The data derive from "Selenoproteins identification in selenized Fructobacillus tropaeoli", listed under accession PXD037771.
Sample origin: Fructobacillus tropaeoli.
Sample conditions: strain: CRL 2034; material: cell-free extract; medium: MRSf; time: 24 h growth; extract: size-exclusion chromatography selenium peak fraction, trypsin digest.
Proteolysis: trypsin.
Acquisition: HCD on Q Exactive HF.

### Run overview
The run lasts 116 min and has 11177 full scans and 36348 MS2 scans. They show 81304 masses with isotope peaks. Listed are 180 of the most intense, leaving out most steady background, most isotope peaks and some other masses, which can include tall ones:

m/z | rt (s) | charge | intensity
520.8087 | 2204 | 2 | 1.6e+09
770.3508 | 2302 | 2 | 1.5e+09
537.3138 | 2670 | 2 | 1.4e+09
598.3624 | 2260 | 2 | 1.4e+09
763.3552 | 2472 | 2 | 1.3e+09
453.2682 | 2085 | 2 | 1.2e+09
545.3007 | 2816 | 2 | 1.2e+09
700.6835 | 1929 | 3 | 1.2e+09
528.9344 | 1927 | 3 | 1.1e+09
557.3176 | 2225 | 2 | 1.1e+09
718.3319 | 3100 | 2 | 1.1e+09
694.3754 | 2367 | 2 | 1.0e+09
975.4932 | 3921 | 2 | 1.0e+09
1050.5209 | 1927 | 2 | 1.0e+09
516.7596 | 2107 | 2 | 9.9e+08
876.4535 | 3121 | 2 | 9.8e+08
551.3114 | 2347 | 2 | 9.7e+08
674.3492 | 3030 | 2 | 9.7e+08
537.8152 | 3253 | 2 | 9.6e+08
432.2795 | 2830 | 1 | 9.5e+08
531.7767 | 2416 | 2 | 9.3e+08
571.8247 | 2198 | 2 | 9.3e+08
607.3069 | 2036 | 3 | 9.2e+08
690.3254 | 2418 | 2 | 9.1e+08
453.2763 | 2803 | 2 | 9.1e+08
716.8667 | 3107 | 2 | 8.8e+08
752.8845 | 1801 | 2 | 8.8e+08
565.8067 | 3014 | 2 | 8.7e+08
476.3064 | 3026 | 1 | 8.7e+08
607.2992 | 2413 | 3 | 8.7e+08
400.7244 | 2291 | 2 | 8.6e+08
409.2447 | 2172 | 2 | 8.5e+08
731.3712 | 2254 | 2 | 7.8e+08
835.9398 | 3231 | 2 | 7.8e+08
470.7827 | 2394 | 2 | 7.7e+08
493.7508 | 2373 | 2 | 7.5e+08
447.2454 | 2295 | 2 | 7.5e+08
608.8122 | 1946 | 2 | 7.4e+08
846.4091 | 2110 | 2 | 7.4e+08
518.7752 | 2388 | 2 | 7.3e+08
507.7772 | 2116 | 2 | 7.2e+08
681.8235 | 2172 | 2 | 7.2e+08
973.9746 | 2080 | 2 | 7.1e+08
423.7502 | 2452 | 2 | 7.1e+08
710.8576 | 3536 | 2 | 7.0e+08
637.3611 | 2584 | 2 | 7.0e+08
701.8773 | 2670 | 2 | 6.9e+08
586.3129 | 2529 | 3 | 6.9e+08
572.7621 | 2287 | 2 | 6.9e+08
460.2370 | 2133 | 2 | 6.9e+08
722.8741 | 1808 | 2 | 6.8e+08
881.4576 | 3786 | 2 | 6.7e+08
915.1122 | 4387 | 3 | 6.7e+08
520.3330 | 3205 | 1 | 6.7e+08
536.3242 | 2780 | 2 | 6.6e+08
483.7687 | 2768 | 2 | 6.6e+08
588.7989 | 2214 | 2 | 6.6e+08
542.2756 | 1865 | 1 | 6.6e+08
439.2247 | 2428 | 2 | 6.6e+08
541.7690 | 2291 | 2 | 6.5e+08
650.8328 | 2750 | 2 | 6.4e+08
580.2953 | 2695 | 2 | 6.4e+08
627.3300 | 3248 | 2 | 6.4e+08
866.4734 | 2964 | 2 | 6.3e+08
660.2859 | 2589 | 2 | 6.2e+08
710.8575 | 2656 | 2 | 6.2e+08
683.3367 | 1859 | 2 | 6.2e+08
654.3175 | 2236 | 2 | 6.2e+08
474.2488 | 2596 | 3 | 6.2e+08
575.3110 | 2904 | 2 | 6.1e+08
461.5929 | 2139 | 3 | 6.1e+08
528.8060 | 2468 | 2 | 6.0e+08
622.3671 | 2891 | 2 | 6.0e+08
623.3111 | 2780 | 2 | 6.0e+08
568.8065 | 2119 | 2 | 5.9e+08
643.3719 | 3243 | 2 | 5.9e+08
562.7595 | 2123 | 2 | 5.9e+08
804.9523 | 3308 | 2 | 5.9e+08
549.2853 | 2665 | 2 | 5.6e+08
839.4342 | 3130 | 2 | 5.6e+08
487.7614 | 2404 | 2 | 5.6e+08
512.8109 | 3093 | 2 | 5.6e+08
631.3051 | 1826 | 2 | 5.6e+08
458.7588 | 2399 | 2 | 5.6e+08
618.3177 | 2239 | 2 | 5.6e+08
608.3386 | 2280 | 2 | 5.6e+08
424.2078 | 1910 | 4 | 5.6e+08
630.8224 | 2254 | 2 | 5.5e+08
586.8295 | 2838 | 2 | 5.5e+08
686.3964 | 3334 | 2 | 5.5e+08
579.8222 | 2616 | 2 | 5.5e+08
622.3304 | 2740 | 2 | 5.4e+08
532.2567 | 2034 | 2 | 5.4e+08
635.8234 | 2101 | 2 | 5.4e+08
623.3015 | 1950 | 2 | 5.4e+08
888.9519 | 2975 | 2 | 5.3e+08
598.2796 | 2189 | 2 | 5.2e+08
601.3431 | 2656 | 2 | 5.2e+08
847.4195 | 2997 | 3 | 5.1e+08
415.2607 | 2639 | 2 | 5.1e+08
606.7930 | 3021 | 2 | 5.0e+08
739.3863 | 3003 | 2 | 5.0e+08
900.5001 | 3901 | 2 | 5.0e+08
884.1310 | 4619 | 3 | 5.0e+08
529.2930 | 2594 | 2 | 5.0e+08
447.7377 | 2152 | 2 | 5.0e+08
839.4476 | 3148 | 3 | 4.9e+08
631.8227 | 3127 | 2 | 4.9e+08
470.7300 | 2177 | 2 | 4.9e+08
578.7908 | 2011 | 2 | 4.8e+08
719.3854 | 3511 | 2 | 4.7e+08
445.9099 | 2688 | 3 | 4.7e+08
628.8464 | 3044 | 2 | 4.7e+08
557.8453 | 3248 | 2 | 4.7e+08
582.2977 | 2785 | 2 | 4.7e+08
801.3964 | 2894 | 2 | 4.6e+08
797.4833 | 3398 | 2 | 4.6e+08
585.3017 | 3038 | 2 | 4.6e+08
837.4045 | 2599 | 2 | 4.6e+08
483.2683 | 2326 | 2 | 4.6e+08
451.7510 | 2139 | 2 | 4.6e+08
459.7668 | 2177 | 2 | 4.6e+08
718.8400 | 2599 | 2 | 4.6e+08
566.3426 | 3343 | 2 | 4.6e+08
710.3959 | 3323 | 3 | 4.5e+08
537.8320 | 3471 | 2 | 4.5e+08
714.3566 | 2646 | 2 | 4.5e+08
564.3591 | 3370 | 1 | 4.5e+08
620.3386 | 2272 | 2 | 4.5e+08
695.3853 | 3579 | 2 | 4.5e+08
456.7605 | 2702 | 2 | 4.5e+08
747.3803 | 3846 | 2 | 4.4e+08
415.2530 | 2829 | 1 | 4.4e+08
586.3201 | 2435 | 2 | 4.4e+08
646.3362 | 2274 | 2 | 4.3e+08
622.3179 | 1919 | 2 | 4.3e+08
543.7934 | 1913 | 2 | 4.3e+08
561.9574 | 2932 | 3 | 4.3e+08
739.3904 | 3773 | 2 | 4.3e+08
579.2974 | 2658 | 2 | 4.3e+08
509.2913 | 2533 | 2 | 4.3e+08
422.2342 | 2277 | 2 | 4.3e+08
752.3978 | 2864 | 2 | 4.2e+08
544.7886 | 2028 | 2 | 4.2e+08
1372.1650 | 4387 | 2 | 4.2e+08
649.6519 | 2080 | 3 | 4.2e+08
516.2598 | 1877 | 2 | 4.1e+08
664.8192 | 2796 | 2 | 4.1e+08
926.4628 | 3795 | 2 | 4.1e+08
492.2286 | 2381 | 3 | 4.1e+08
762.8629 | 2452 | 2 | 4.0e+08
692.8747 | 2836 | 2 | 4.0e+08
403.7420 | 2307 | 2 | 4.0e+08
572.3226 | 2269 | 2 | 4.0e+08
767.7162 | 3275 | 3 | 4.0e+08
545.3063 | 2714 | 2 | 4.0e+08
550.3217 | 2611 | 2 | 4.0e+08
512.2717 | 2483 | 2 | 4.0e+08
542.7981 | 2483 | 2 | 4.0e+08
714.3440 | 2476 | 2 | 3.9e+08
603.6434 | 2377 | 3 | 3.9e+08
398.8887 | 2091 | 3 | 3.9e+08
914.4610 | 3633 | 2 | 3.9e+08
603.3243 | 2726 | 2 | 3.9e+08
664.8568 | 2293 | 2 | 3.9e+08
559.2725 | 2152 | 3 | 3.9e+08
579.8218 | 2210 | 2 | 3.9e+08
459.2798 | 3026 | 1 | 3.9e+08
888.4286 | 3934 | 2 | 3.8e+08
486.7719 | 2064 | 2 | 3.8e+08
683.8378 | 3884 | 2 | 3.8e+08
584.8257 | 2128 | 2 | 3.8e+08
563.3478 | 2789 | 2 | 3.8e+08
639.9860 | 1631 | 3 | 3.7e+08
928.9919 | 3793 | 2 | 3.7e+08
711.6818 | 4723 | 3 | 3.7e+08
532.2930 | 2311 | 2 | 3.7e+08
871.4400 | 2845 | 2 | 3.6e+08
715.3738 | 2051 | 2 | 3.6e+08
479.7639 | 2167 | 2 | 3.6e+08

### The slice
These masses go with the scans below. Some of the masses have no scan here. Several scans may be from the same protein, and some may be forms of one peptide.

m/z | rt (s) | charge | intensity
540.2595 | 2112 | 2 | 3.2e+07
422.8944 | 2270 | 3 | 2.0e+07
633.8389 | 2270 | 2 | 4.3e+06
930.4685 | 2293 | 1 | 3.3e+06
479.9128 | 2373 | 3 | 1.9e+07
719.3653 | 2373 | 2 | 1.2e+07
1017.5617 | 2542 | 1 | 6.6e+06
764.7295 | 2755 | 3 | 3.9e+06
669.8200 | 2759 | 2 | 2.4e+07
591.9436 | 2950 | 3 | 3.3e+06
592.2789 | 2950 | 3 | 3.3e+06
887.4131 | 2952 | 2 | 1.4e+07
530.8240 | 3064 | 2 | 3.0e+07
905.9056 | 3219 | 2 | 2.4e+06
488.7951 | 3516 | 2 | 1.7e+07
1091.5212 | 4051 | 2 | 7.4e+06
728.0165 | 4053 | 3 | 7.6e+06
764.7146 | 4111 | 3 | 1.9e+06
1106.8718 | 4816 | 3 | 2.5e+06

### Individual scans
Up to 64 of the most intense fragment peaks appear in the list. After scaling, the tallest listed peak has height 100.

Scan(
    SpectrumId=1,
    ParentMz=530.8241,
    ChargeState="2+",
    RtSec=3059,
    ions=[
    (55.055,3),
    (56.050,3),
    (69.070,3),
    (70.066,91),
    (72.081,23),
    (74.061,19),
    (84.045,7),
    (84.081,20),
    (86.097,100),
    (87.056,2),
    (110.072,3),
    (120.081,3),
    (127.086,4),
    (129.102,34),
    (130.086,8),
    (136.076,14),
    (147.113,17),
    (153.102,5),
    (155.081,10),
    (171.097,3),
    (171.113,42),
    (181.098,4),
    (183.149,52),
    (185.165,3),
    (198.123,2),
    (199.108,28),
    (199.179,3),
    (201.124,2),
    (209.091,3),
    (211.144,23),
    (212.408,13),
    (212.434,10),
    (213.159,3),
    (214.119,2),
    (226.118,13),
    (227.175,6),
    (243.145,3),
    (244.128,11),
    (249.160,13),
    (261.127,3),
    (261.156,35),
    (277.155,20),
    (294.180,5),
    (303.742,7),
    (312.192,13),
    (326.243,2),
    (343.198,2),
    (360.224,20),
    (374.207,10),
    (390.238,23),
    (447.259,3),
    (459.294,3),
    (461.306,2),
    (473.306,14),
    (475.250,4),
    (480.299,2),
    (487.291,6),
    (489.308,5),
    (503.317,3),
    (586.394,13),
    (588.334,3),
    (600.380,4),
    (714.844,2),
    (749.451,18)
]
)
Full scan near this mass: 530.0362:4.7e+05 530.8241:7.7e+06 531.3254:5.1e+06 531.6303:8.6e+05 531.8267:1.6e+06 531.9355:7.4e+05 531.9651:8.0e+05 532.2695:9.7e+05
Candidate: TPIYLLVNK (confidence 0.99)
Source protein: GTPase Era (era, A0A3F3GXH8)
Assigned peaks:
147.11 y1
261.16 y2
360.22 y3
473.31 y4
586.39 y5
749.45 y6
480.30 y8 2+
199.11 b2
312.19 b3
475.25 b4
588.33 b5
129.10 y1-H2O
130.09 y1-NH3
243.15 y2-H2O
244.13 y2-NH3
343.20 y3-NH3
181.10 b2-H2O
294.18 b3-H2O
74.06 a1
171.11 a2
447.26 a4
183.15 PI-CO internal
185.17 LV-CO internal
199.18 LL-CO internal
211.14 PI internal
213.16 LV internal
214.12 VN internal
227.18 LL internal
249.16 IY-CO internal
277.16 IY internal
326.24 LLV internal
374.21 PIY internal
390.24 IYL internal
487.29 PIYL internal
489.31 YLLV internal
600.38 PIYLL internal
70.07 immonium P
72.08 immonium V
84.08 immonium K-NH3
86.10 immonium L/I
87.06 immonium N
136.08 immonium Y

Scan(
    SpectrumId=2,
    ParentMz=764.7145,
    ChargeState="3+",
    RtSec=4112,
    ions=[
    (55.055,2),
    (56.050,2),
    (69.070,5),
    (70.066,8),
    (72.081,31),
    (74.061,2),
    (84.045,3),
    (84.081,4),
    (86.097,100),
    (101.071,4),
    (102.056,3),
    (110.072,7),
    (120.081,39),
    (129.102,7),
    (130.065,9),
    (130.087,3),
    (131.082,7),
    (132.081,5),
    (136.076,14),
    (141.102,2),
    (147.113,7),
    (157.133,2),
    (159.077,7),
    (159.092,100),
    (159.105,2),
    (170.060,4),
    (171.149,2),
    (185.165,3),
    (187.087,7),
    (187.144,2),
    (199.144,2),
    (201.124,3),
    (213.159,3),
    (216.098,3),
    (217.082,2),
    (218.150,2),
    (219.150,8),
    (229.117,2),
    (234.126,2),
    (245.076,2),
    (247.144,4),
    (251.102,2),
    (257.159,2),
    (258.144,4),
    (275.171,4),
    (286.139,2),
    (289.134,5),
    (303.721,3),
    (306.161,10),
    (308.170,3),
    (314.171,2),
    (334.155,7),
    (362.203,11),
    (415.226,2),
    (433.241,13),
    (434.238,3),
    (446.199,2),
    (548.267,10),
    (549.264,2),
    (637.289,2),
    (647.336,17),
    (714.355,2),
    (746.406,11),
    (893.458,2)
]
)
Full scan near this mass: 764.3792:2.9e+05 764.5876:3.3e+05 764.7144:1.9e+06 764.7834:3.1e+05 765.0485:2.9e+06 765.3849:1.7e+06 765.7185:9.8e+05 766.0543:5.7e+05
Candidate: SAFSALHEADAIWFVVDASQK (confidence 0.99)
Source protein: GTPase Era (era, A0A3F3GXH8)
Assigned peaks:
147.11 y1
74.06 y1 2+
275.17 y2
362.20 y3
433.24 y4
548.27 y5
647.34 y6
746.41 y7
159.08 b2
714.36 b7
129.10 y1-H2O
130.09 y1-NH3
257.16 y2-H2O
258.14 y2-NH3
415.23 y4-H2O
446.20 b5-H2O
131.08 a2
171.15 VV-CO internal
199.14 VV internal
216.10 SQ internal
219.15 FV-CO internal
247.14 FV internal
286.14 VDA internal
306.16 WF-CO internal
314.17 VVD internal
334.16 WF internal
72.08 immonium V
84.05 immonium E-H2O
84.08 immonium K-NH3
86.10 immonium L/I
101.07 immonium Q
102.06 immonium E
110.07 immonium H
120.08 immonium F
159.09 immonium W

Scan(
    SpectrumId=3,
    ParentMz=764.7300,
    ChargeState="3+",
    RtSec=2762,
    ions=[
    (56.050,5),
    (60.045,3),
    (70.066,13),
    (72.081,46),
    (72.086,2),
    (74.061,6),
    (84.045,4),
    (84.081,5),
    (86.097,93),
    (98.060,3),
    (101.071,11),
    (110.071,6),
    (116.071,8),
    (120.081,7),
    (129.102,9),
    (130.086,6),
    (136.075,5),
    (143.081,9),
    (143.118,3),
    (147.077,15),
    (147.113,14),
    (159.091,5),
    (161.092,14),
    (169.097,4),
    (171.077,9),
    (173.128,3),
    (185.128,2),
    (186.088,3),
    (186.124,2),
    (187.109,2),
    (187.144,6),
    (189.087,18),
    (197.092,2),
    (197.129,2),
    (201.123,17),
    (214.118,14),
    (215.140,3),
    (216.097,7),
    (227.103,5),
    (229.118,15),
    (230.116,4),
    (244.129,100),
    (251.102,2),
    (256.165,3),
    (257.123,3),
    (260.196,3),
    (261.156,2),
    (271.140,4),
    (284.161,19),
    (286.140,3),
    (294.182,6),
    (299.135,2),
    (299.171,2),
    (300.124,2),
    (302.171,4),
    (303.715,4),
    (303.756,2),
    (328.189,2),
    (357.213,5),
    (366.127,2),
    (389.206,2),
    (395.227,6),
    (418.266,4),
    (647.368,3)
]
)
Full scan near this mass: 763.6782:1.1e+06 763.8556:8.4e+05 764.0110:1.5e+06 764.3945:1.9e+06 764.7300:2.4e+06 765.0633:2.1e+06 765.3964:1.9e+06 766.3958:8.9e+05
Candidate: STLSQTIM[Oxidation]GHPAYQITQGTIK at M+1 (confidence 0.55)
Source protein: Fe-S cluster assembly ATPase SufC (SufC) (R53137_KAKDMLNK_01313, A0ABN9YWY1), if the peptide is right
Assigned peaks:
147.11 y1
74.06 y1 2+
260.20 y2
418.27 y4
647.37 y6
189.09 b2
302.17 b3
389.21 b4
129.10 y1-H2O
130.09 y1-NH3
201.12 y4-NH3 2+
171.08 b2-H2O
284.16 b3-H2O
60.05 a1
161.09 a2
169.10 PA internal
186.09 QG internal
187.14 TL-CO internal
197.13 TL-H2O internal
215.14 TL internal
216.10 SQ internal
70.07 immonium P
84.05 immonium Q-NH3
84.08 immonium K-NH3
86.10 immonium L/I
101.07 immonium Q
110.07 immonium H
136.08 immonium Y

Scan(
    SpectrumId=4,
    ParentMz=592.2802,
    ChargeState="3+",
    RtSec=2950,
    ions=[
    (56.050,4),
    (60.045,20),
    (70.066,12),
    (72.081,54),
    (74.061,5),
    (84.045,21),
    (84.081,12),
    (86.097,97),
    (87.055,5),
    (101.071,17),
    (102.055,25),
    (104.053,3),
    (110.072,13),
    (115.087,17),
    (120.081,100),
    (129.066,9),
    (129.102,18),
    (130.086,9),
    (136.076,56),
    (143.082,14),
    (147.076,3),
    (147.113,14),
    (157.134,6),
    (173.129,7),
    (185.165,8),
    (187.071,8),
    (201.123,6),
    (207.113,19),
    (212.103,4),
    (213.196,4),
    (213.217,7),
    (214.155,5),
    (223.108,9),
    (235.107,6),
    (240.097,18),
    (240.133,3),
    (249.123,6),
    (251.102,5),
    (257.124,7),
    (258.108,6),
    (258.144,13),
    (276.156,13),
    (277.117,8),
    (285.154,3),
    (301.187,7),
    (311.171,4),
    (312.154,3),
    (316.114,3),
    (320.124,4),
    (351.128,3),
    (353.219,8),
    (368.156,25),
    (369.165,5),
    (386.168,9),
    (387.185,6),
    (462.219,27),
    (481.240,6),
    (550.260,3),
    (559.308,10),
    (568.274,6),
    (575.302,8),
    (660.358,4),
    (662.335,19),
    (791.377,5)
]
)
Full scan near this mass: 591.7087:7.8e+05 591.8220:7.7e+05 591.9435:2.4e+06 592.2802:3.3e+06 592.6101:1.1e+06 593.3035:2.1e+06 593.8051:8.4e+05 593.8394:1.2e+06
Candidate: EQQISYSFESLGEEK at M+1 (confidence 0.99)
Source protein: D-alanine--D-alanine ligase (ddl, A0ABM9MTG1)
Assigned peaks:
147.11 y1
74.06 y1 2+
276.16 y2
462.22 y4
575.30 y5
662.34 y6
791.38 y7
258.11 b2
386.17 b3
129.10 y1-H2O
130.09 y1-NH3
258.14 y2-H2O
387.19 y3-H2O
240.10 b2-H2O
368.16 b3-H2O
481.24 b4-H2O
568.27 b5-H2O
102.06 a1
173.13 IS-CO internal
187.07 GE internal
201.12 IS internal
207.11 SF-CO internal
223.11 SY-CO internal
235.11 SF internal
249.12 FE-CO internal
251.10 SY internal
257.12 QQ internal
277.12 FE internal
316.11 GEE internal
60.05 immonium S
84.05 immonium E-H2O
84.08 immonium K-NH3
86.10 immonium L/I
101.07 immonium Q
120.08 immonium F
136.08 immonium Y

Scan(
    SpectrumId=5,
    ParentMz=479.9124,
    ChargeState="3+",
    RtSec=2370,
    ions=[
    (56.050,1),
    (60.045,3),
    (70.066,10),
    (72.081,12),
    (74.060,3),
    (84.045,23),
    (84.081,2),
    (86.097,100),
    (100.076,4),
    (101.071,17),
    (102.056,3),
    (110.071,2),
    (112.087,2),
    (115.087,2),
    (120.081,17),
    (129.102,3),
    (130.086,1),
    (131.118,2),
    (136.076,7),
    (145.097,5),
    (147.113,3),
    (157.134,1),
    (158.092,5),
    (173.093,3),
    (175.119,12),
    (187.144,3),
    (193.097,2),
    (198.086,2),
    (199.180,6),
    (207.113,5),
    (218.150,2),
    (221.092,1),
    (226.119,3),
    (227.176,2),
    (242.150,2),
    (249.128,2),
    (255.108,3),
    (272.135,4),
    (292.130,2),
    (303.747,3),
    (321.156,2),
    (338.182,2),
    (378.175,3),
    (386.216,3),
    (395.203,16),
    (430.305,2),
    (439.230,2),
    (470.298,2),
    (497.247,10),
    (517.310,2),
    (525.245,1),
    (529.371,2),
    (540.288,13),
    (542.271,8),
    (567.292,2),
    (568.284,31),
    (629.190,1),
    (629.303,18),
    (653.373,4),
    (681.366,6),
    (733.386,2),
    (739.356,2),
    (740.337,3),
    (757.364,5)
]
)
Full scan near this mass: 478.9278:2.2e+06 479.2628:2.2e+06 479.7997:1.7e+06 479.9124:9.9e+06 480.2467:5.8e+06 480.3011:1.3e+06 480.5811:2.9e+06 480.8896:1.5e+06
Candidate: DRPQALQSFGYR (confidence 0.99)
Source protein: GTPase Era (era, A0A3F3GXH8)
Assigned peaks:
175.12 y1
338.18 y2
395.20 y3
542.27 y4
629.30 y5
757.36 y6
272.14 b2
497.25 b4
249.13 b4 2+
568.28 b5
681.37 b6
158.09 y1-NH3
321.16 y2-NH3
378.18 y3-NH3
525.25 y4-NH3
739.36 y6-H2O
740.34 y6-NH3
255.11 b2-NH3
540.29 a5
653.37 a6
193.10 GY-CO internal
221.09 GY internal
226.12 PQ internal
242.15 LQ internal
292.13 SFG internal
60.05 immonium S
70.07 immonium P
84.05 immonium Q-NH3
86.10 immonium L/I
101.07 immonium Q
112.09 immonium R-NH3
120.08 immonium F
136.08 immonium Y

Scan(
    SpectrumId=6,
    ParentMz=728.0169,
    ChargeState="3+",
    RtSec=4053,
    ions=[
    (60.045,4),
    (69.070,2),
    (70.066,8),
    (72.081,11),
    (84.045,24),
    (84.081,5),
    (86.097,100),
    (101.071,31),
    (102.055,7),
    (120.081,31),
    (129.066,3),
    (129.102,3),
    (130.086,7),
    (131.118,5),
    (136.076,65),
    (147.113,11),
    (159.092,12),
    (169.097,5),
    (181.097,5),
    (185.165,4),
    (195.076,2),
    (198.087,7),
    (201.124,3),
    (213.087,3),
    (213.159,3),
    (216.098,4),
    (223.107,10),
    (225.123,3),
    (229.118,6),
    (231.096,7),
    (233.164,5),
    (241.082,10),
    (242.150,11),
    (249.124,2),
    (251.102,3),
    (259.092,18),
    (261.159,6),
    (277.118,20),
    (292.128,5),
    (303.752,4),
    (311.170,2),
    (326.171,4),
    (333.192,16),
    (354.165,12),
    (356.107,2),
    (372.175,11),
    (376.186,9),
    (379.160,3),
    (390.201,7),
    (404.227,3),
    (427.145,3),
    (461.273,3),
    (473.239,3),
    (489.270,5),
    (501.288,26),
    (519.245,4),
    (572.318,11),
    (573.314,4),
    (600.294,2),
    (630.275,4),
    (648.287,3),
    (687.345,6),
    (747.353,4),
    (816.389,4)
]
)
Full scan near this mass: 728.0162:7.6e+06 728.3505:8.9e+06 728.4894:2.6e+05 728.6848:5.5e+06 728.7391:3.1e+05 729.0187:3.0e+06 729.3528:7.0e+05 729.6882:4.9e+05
Candidate: EELFEVIQSYQEDAPAWK (confidence 0.99)
Source protein: GTPase Era (era, A0A3F3GXH8)
Assigned peaks:
147.11 y1
333.19 y2
404.23 y3
501.29 y4
572.32 y5
687.35 y6
816.39 y7
259.09 b2
372.18 b3
519.25 b4
648.29 b5
747.35 b6
129.10 y1-H2O
130.09 y1-NH3
241.08 b2-H2O
354.17 b3-H2O
630.28 b5-H2O
102.06 a1
231.10 a2
169.10 AP internal
185.17 VI-CO internal
198.09 QS-H2O internal
201.12 EV-CO internal
213.16 VI internal
216.10 QS internal
223.11 SY-CO internal
229.12 EV internal
233.16 LF-CO internal
242.15 IQ internal
249.12 FE-CO internal
251.10 SY internal
261.16 LF internal
277.12 FE internal
292.13 YQ internal
376.19 FEV internal
379.16 QSY internal
390.20 ELF internal
489.27 LFEV internal
60.05 immonium S
70.07 immonium P
72.08 immonium V
84.05 immonium E-H2O
84.08 immonium K-NH3
86.10 immonium L/I
101.07 immonium Q
120.08 immonium F
136.08 immonium Y
159.09 immonium W

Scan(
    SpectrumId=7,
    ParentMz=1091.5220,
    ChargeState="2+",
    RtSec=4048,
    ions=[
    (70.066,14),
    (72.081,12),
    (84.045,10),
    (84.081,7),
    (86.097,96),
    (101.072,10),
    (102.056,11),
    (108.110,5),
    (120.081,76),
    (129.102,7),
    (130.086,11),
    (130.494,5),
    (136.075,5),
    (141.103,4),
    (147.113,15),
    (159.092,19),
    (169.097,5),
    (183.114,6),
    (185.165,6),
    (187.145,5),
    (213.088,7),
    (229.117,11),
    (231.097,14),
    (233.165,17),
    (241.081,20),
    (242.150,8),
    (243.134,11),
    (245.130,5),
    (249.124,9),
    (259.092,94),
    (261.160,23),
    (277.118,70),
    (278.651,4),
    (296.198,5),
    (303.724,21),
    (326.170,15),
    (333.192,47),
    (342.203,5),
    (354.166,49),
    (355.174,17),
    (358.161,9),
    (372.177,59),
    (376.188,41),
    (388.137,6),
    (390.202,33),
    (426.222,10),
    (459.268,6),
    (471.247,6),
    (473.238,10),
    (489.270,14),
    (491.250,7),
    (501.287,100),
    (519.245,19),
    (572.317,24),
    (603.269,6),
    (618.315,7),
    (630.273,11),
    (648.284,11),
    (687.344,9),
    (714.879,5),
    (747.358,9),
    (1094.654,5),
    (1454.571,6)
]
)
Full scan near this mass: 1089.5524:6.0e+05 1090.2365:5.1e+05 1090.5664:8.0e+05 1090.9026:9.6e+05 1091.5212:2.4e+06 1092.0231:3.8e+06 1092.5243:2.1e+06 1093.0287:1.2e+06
Same neutral mass as scan 6, at another charge and at about the same time. Shared peaks include scan 6's b4, b5, b6, y1, y2, y4, y5 and y6.
Candidate: EELFEVIQSYQEDAPAWK (confidence 0.99)
Source protein: GTPase Era (era, A0A3F3GXH8)
Assigned peaks:
147.11 y1
333.19 y2
501.29 y4
572.32 y5
687.34 y6
259.09 b2
372.18 b3
519.25 b4
648.28 b5
747.36 b6
129.10 y1-H2O
130.09 y1-NH3
241.08 b2-H2O
354.17 b3-H2O
630.27 b5-H2O
102.06 a1
231.10 a2
491.25 a4
141.10 AP-CO internal
169.10 AP internal
229.12 EV internal
233.17 LF-CO internal
242.15 IQ internal
243.13 EL internal
249.12 FE-CO internal
261.16 LF internal
277.12 FE internal
342.20 EVI internal
355.17 PAW internal
376.19 FEV internal
390.20 ELF internal
489.27 LFEV internal
70.07 immonium P
72.08 immonium V
84.05 immonium E-H2O
84.08 immonium K-NH3
86.10 immonium L/I
101.07 immonium Q
120.08 immonium F
136.08 immonium Y
159.09 immonium W

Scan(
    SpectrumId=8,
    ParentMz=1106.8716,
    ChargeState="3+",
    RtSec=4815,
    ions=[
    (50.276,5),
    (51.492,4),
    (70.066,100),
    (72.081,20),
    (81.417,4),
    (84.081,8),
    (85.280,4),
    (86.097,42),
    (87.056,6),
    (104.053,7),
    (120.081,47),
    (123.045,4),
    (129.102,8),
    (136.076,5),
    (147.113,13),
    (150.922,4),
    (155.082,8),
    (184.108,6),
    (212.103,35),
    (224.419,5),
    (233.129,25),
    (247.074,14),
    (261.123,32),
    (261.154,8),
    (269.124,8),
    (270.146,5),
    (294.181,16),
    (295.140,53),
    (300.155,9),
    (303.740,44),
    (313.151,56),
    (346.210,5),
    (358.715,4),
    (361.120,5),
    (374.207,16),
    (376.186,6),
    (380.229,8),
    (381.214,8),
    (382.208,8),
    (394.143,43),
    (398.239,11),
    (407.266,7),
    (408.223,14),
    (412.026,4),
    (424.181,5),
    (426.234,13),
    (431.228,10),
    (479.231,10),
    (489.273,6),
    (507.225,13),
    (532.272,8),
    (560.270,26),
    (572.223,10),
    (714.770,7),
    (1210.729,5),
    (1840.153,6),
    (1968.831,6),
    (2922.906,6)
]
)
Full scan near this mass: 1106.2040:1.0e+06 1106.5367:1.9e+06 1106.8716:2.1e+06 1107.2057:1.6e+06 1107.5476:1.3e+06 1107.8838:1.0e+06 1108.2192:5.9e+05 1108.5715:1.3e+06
Candidate: MDFLIDENNVPYLGEPNTLPGFTNMSLFK at M+2 (confidence 0.55)
Source protein: D-alanine--D-alanine ligase (ddl, A0ABM9MTG1), if the peptide is right
Assigned peaks:
147.11 y1
294.18 y2
407.27 y3
247.07 b2
394.14 b3
507.23 b4
129.10 y1-H2O
479.23 a4
295.14 PNT-H2O internal
300.16 LGE internal
313.15 PNT internal
374.21 PYL internal
376.19 DFL internal
426.23 PNTL internal
431.23 PYLG internal
489.27 DFLI internal
560.27 PYLGE internal
70.07 immonium P
72.08 immonium V
84.08 immonium K-NH3
86.10 immonium L/I
87.06 immonium N
104.05 immonium M
120.08 immonium F
136.08 immonium Y

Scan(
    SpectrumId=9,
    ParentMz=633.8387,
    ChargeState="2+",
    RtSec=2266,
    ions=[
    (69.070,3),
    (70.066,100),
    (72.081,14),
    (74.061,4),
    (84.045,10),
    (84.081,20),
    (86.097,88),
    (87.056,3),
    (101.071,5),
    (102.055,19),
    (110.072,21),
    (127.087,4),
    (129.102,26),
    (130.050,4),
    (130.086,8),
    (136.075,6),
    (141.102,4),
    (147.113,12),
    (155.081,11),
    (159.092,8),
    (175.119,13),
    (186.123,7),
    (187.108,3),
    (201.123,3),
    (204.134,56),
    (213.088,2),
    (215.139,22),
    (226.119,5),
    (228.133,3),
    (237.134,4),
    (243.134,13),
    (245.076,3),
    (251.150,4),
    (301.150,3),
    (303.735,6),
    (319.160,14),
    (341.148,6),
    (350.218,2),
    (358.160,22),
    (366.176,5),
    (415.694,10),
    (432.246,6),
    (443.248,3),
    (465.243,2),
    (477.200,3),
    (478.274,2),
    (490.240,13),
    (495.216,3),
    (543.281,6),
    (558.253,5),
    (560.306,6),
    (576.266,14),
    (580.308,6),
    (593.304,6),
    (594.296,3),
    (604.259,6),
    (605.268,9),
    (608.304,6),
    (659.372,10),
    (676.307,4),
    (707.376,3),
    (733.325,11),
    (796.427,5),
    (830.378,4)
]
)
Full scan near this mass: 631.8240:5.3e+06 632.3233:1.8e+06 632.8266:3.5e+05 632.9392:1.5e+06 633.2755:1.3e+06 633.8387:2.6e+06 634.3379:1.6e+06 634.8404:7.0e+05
Candidate: IEDLHVQIDGK (confidence 0.99)
Source protein: Fe-S cluster assembly ATPase SufC (SufC) (R53137_KAKDMLNK_01313, A0ABN9YWY1)
Assigned peaks:
147.11 y1
204.13 y2
319.16 y3
432.25 y4
560.31 y5
659.37 y6
796.43 y7
243.13 b2
358.16 b3
608.30 b5
707.38 b6
129.10 y1-H2O
130.09 y1-NH3
186.12 y2-H2O
187.11 y2-NH3
301.15 y3-H2O
543.28 y5-NH3
215.14 a2
580.31 a5
228.13 VQ internal
237.13 HV internal
245.08 ED internal
251.15 LH internal
350.22 LHV internal
366.18 DLH internal
465.24 DLHV internal
478.27 LHVQ internal
72.08 immonium V
84.05 immonium E-H2O
84.08 immonium K-NH3
86.10 immonium L/I
101.07 immonium Q
102.06 immonium E
110.07 immonium H

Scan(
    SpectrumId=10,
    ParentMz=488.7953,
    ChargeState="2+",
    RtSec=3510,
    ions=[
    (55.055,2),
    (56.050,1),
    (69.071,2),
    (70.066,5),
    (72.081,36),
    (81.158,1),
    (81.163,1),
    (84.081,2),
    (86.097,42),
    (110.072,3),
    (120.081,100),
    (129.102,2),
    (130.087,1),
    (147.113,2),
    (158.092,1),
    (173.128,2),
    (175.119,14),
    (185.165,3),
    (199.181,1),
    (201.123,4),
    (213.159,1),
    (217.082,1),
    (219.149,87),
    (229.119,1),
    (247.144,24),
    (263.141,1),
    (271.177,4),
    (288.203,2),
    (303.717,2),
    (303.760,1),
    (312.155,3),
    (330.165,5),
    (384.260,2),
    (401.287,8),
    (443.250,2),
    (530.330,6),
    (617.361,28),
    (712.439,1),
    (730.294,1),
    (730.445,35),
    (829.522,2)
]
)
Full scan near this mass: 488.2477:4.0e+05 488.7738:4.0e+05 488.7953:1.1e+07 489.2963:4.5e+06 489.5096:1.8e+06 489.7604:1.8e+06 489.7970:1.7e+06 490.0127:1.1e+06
Candidate: FVISELIR (confidence 0.99)
Source protein: GTPase Era (era, A0A3F3GXH8)
Assigned peaks:
175.12 y1
288.20 y2
401.29 y3
530.33 y4
617.36 y5
730.45 y6
829.52 y7
247.14 b2
158.09 y1-NH3
271.18 y2-NH3
384.26 y3-NH3
712.44 y6-H2O
219.15 a2
173.13 IS-CO internal
185.17 VI-CO internal
201.12 IS internal
213.16 VI internal
217.08 SE internal
312.16 ISE-H2O internal
330.17 ISE internal
443.25 ISEL internal
72.08 immonium V
86.10 immonium L/I
120.08 immonium F

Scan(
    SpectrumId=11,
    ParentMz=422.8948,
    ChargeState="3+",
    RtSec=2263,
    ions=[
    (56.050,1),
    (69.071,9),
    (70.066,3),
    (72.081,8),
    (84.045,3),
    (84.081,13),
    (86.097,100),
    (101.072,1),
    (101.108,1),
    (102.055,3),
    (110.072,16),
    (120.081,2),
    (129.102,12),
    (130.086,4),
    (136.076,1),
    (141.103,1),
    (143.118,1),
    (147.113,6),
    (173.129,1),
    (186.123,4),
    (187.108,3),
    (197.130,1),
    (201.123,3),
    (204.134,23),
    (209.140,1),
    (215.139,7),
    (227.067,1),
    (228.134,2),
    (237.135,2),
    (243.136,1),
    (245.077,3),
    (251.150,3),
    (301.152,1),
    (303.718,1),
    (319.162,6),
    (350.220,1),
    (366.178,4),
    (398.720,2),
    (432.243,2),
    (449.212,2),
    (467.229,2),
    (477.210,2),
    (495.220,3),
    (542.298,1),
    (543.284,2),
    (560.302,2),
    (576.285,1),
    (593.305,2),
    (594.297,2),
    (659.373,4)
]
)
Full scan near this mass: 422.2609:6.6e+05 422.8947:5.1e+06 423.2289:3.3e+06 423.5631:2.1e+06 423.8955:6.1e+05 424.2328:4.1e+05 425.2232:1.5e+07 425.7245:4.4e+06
The same neutral mass as scan 9, in a different charge state and at about the same time. Shared peaks include scan 9's b2, y1, y2, y3, y4, y5 and y6.
Candidate: IEDLHVQIDGK (confidence 0.99)
Source protein: Fe-S cluster assembly ATPase SufC (SufC) (R53137_KAKDMLNK_01313, A0ABN9YWY1)
Assigned peaks:
147.11 y1
204.13 y2
319.16 y3
432.24 y4
560.30 y5
659.37 y6
398.72 y7 2+
243.14 b2
129.10 y1-H2O
130.09 y1-NH3
186.12 y2-H2O
187.11 y2-NH3
301.15 y3-H2O
542.30 y5-H2O
543.28 y5-NH3
215.14 a2
209.14 HV-CO internal
227.07 ED-H2O internal
228.13 VQ internal
237.14 HV internal
245.08 ED internal
251.15 LH internal
350.22 LHV internal
366.18 DLH internal
495.22 EDLH internal
72.08 immonium V
84.05 immonium E-H2O
84.08 immonium K-NH3
86.10 immonium L/I
101.07 immonium Q
101.11 immonium K
102.06 immonium E
110.07 immonium H

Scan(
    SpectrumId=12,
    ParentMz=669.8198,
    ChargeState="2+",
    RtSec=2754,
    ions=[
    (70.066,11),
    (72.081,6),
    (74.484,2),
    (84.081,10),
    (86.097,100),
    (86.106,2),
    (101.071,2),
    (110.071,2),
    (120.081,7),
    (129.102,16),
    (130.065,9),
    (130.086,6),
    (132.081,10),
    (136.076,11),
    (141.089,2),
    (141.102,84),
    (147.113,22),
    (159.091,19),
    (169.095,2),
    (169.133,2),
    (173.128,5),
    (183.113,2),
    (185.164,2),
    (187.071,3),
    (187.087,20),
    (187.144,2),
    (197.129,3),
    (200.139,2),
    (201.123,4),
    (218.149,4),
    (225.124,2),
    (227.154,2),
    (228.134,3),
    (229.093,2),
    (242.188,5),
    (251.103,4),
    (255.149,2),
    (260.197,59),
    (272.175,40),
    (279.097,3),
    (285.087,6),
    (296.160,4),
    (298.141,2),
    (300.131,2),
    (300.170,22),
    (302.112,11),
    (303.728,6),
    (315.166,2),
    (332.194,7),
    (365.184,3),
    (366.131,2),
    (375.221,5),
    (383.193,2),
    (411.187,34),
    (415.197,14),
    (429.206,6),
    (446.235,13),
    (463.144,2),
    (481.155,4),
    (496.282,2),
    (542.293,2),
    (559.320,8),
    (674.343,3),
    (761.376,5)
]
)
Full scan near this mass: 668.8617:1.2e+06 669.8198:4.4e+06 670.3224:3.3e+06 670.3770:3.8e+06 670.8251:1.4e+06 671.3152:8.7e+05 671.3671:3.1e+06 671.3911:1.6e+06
Candidate: LWDYSDINNAK (confidence 0.99)
Source protein: D-alanine--D-alanine ligase (ddl, A0ABM9MTG1)
Assigned peaks:
147.11 y1
218.15 y2
332.19 y3
446.24 y4
559.32 y5
674.34 y6
761.38 y7
300.17 b2
415.20 b3
129.10 y1-H2O
130.09 y1-NH3
200.14 y2-H2O
201.12 y2-NH3
315.17 y3-NH3
429.21 y4-NH3
542.29 y5-NH3
272.18 a2
228.13 IN internal
229.09 NN internal
251.10 YS internal
279.10 DY internal
300.13 NNA internal
302.11 WD internal
366.13 DYS internal
481.16 DYSD internal
84.08 immonium K-NH3
86.10 immonium L/I
136.08 immonium Y
159.09 immonium W

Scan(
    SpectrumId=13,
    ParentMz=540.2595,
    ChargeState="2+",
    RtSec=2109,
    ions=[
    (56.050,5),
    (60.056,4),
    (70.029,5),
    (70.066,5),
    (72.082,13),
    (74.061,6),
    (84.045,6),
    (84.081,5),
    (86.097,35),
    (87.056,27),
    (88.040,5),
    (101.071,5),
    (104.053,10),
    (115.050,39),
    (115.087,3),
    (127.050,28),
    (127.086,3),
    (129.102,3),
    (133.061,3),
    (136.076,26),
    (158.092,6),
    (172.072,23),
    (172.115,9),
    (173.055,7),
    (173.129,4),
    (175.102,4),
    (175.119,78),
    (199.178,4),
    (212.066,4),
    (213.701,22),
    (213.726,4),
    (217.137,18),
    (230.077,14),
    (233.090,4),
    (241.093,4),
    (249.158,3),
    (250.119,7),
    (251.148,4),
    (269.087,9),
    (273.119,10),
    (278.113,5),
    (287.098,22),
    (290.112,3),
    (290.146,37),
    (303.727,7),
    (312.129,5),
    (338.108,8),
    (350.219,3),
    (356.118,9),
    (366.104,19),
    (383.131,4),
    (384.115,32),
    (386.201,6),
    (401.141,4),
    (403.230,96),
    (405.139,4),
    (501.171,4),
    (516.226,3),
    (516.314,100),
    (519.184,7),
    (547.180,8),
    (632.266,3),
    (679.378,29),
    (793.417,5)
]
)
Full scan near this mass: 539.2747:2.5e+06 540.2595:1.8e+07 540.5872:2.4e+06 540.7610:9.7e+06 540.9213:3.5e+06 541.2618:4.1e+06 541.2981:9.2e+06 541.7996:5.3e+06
Candidate: GGGDNYIIDR (confidence 0.99)
Source protein: GTPase Era (era, A0A3F3GXH8)
Assigned peaks:
175.12 y1
290.15 y2
403.23 y3
516.31 y4
679.38 y5
793.42 y6
115.05 b2
172.07 b3
287.10 b4
401.14 b5
158.09 y1-NH3
273.12 y2-NH3
386.20 y3-NH3
269.09 b4-H2O
383.13 b5-H2O
384.12 b5-NH3
547.18 b6-NH3
87.06 a2
173.06 GD internal
230.08 DN internal
250.12 NY-CO internal
278.11 NY internal
86.10 immonium L/I
88.04 immonium D
136.08 immonium Y

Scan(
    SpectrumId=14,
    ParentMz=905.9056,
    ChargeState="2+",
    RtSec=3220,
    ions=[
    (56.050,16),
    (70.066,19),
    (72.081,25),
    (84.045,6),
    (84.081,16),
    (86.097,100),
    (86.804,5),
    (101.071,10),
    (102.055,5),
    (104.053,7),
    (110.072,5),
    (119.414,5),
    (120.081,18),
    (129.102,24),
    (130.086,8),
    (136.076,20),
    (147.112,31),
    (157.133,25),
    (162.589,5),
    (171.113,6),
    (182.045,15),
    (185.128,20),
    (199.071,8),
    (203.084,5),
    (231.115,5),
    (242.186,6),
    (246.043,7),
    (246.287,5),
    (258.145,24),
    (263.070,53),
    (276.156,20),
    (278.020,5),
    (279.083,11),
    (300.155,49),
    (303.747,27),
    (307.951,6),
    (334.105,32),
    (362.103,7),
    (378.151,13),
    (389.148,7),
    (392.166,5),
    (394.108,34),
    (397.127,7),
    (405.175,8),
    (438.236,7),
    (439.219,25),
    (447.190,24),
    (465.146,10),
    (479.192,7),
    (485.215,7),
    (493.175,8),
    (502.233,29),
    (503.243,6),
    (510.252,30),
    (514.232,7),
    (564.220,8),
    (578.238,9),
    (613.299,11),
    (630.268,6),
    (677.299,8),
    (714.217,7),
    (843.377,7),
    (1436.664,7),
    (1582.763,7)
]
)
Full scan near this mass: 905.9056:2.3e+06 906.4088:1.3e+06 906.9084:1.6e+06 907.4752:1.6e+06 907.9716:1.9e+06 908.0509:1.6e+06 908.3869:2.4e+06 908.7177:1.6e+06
Candidate: LADM[Oxidation]MVQYGFEAYEK (confidence 0.85); else LADMM[Oxidation]VQYGFEAYEK (confidence 0.15)
Too few site-determining ions to place the modification firmly.
Source protein: D-alanine--D-alanine ligase (ddl, A0ABM9MTG1)
Assigned peaks (top candidate):
147.11 y1
276.16 y2
439.22 y3
510.25 y4
843.38 y7
185.13 b2
300.16 b3
447.19 b4
578.24 b5
677.30 b6
129.10 y1-H2O
130.09 y1-NH3
258.15 y2-H2O
514.23 b5-CH4SO
613.30 b6-CH4SO
157.13 a2
231.12 MV internal
263.07 DM[Oxidation] internal
279.08 M[Oxidation]M internal
334.11 ADM[Oxidation] internal
378.15 M[Oxidation]MV internal
394.11 DM[Oxidation]M internal
405.18 GFEA internal
465.15 ADM[Oxidation]M internal
493.18 DM[Oxidation]MV internal
72.08 immonium V
84.05 immonium E-H2O
84.08 immonium K-NH3
86.10 immonium L/I
101.07 immonium Q
102.06 immonium E
104.05 immonium M
120.08 immonium F
136.08 immonium Y

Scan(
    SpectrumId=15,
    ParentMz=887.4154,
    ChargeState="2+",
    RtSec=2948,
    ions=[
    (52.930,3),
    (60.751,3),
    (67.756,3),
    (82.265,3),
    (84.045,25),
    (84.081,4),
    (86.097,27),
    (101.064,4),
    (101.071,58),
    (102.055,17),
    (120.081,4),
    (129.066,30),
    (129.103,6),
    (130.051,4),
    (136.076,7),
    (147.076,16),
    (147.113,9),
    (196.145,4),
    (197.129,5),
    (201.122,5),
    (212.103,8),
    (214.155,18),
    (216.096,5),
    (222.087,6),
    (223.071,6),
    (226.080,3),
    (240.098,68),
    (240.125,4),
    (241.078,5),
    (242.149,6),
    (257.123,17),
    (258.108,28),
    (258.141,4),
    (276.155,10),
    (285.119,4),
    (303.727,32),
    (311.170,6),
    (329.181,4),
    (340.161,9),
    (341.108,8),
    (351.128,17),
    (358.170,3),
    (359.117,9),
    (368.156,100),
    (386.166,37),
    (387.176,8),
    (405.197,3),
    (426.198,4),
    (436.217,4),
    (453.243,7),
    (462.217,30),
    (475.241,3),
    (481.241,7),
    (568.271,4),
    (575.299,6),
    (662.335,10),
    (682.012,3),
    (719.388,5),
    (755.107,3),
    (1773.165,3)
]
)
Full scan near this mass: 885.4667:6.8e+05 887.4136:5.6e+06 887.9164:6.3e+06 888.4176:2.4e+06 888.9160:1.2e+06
Candidate: EQQISYSFESLGEEK (confidence 0.99)
Source protein: D-alanine--D-alanine ligase (ddl, A0ABM9MTG1)
Assigned peaks:
147.11 y1
276.16 y2
405.20 y3
462.22 y4
575.30 y5
662.34 y6
258.11 b2
386.17 b3
129.10 y1-H2O
240.10 b2-H2O
241.08 b2-NH3
368.16 b3-H2O
481.24 b4-H2O
568.27 b5-H2O
102.06 a1
358.17 a3
201.12 IS internal
214.16 QI-CO internal
242.15 QI internal
257.12 QQ internal
311.17 QIS-H2O internal
329.18 QIS internal
84.05 immonium E-H2O
84.08 immonium K-NH3
86.10 immonium L/I
101.07 immonium Q
120.08 immonium F
136.08 immonium Y

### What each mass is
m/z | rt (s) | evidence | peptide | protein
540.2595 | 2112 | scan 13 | GGGDNYIIDR | era
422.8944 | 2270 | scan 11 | IEDLHVQIDGK | Fe-S cluster assembly ATPase SufC (SufC) (A0ABN9YWY1)
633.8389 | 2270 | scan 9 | IEDLHVQIDGK | Fe-S cluster assembly ATPase SufC (SufC) (A0ABN9YWY1)
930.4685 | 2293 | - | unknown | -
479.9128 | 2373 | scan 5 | DRPQALQSFGYR | era
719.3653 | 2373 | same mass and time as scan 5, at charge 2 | DRPQALQSFGYR | era
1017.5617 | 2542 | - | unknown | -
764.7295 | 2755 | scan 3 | STLSQTIM[Oxidation]GHPAYQITQGTIK at M+1 (uncertain) | Fe-S cluster assembly ATPase SufC (SufC) (A0ABN9YWY1), if the peptide is right
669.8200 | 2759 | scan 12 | LWDYSDINNAK | ddl
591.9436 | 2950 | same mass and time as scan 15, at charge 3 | EQQISYSFESLGEEK | ddl
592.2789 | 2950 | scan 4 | EQQISYSFESLGEEK at M+1 | ddl
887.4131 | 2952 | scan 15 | EQQISYSFESLGEEK | ddl
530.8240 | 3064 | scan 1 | TPIYLLVNK | era
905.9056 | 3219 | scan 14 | LADM[Oxidation]MVQYGFEAYEK (site uncertain) | ddl
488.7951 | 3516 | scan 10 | FVISELIR | era
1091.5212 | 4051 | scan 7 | EELFEVIQSYQEDAPAWK | era
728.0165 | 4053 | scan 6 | EELFEVIQSYQEDAPAWK | era
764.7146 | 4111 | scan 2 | SAFSALHEADAIWFVVDASQK | era
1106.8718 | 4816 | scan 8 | MDFLIDENNVPYLGEPNTLPGFTNMSLFK at M+2 (uncertain) | ddl, if the peptide is right

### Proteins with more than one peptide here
- Scans 1, 2, 5, 6, 7, 10 and 13: 6 peptides of GTPase Era (era, A0A3F3GXH8). These scans cover residues 80-100, 102-111, 118-126, 133-150, 193-200 and 288-299 of its 303 residues.
- Scans 4, 12, 14 and 15: 3 peptides of D-alanine--D-alanine ligase (ddl, A0ABM9MTG1). These scans cover residues 333-373 of its 380 residues. Scan 8 may belong here too.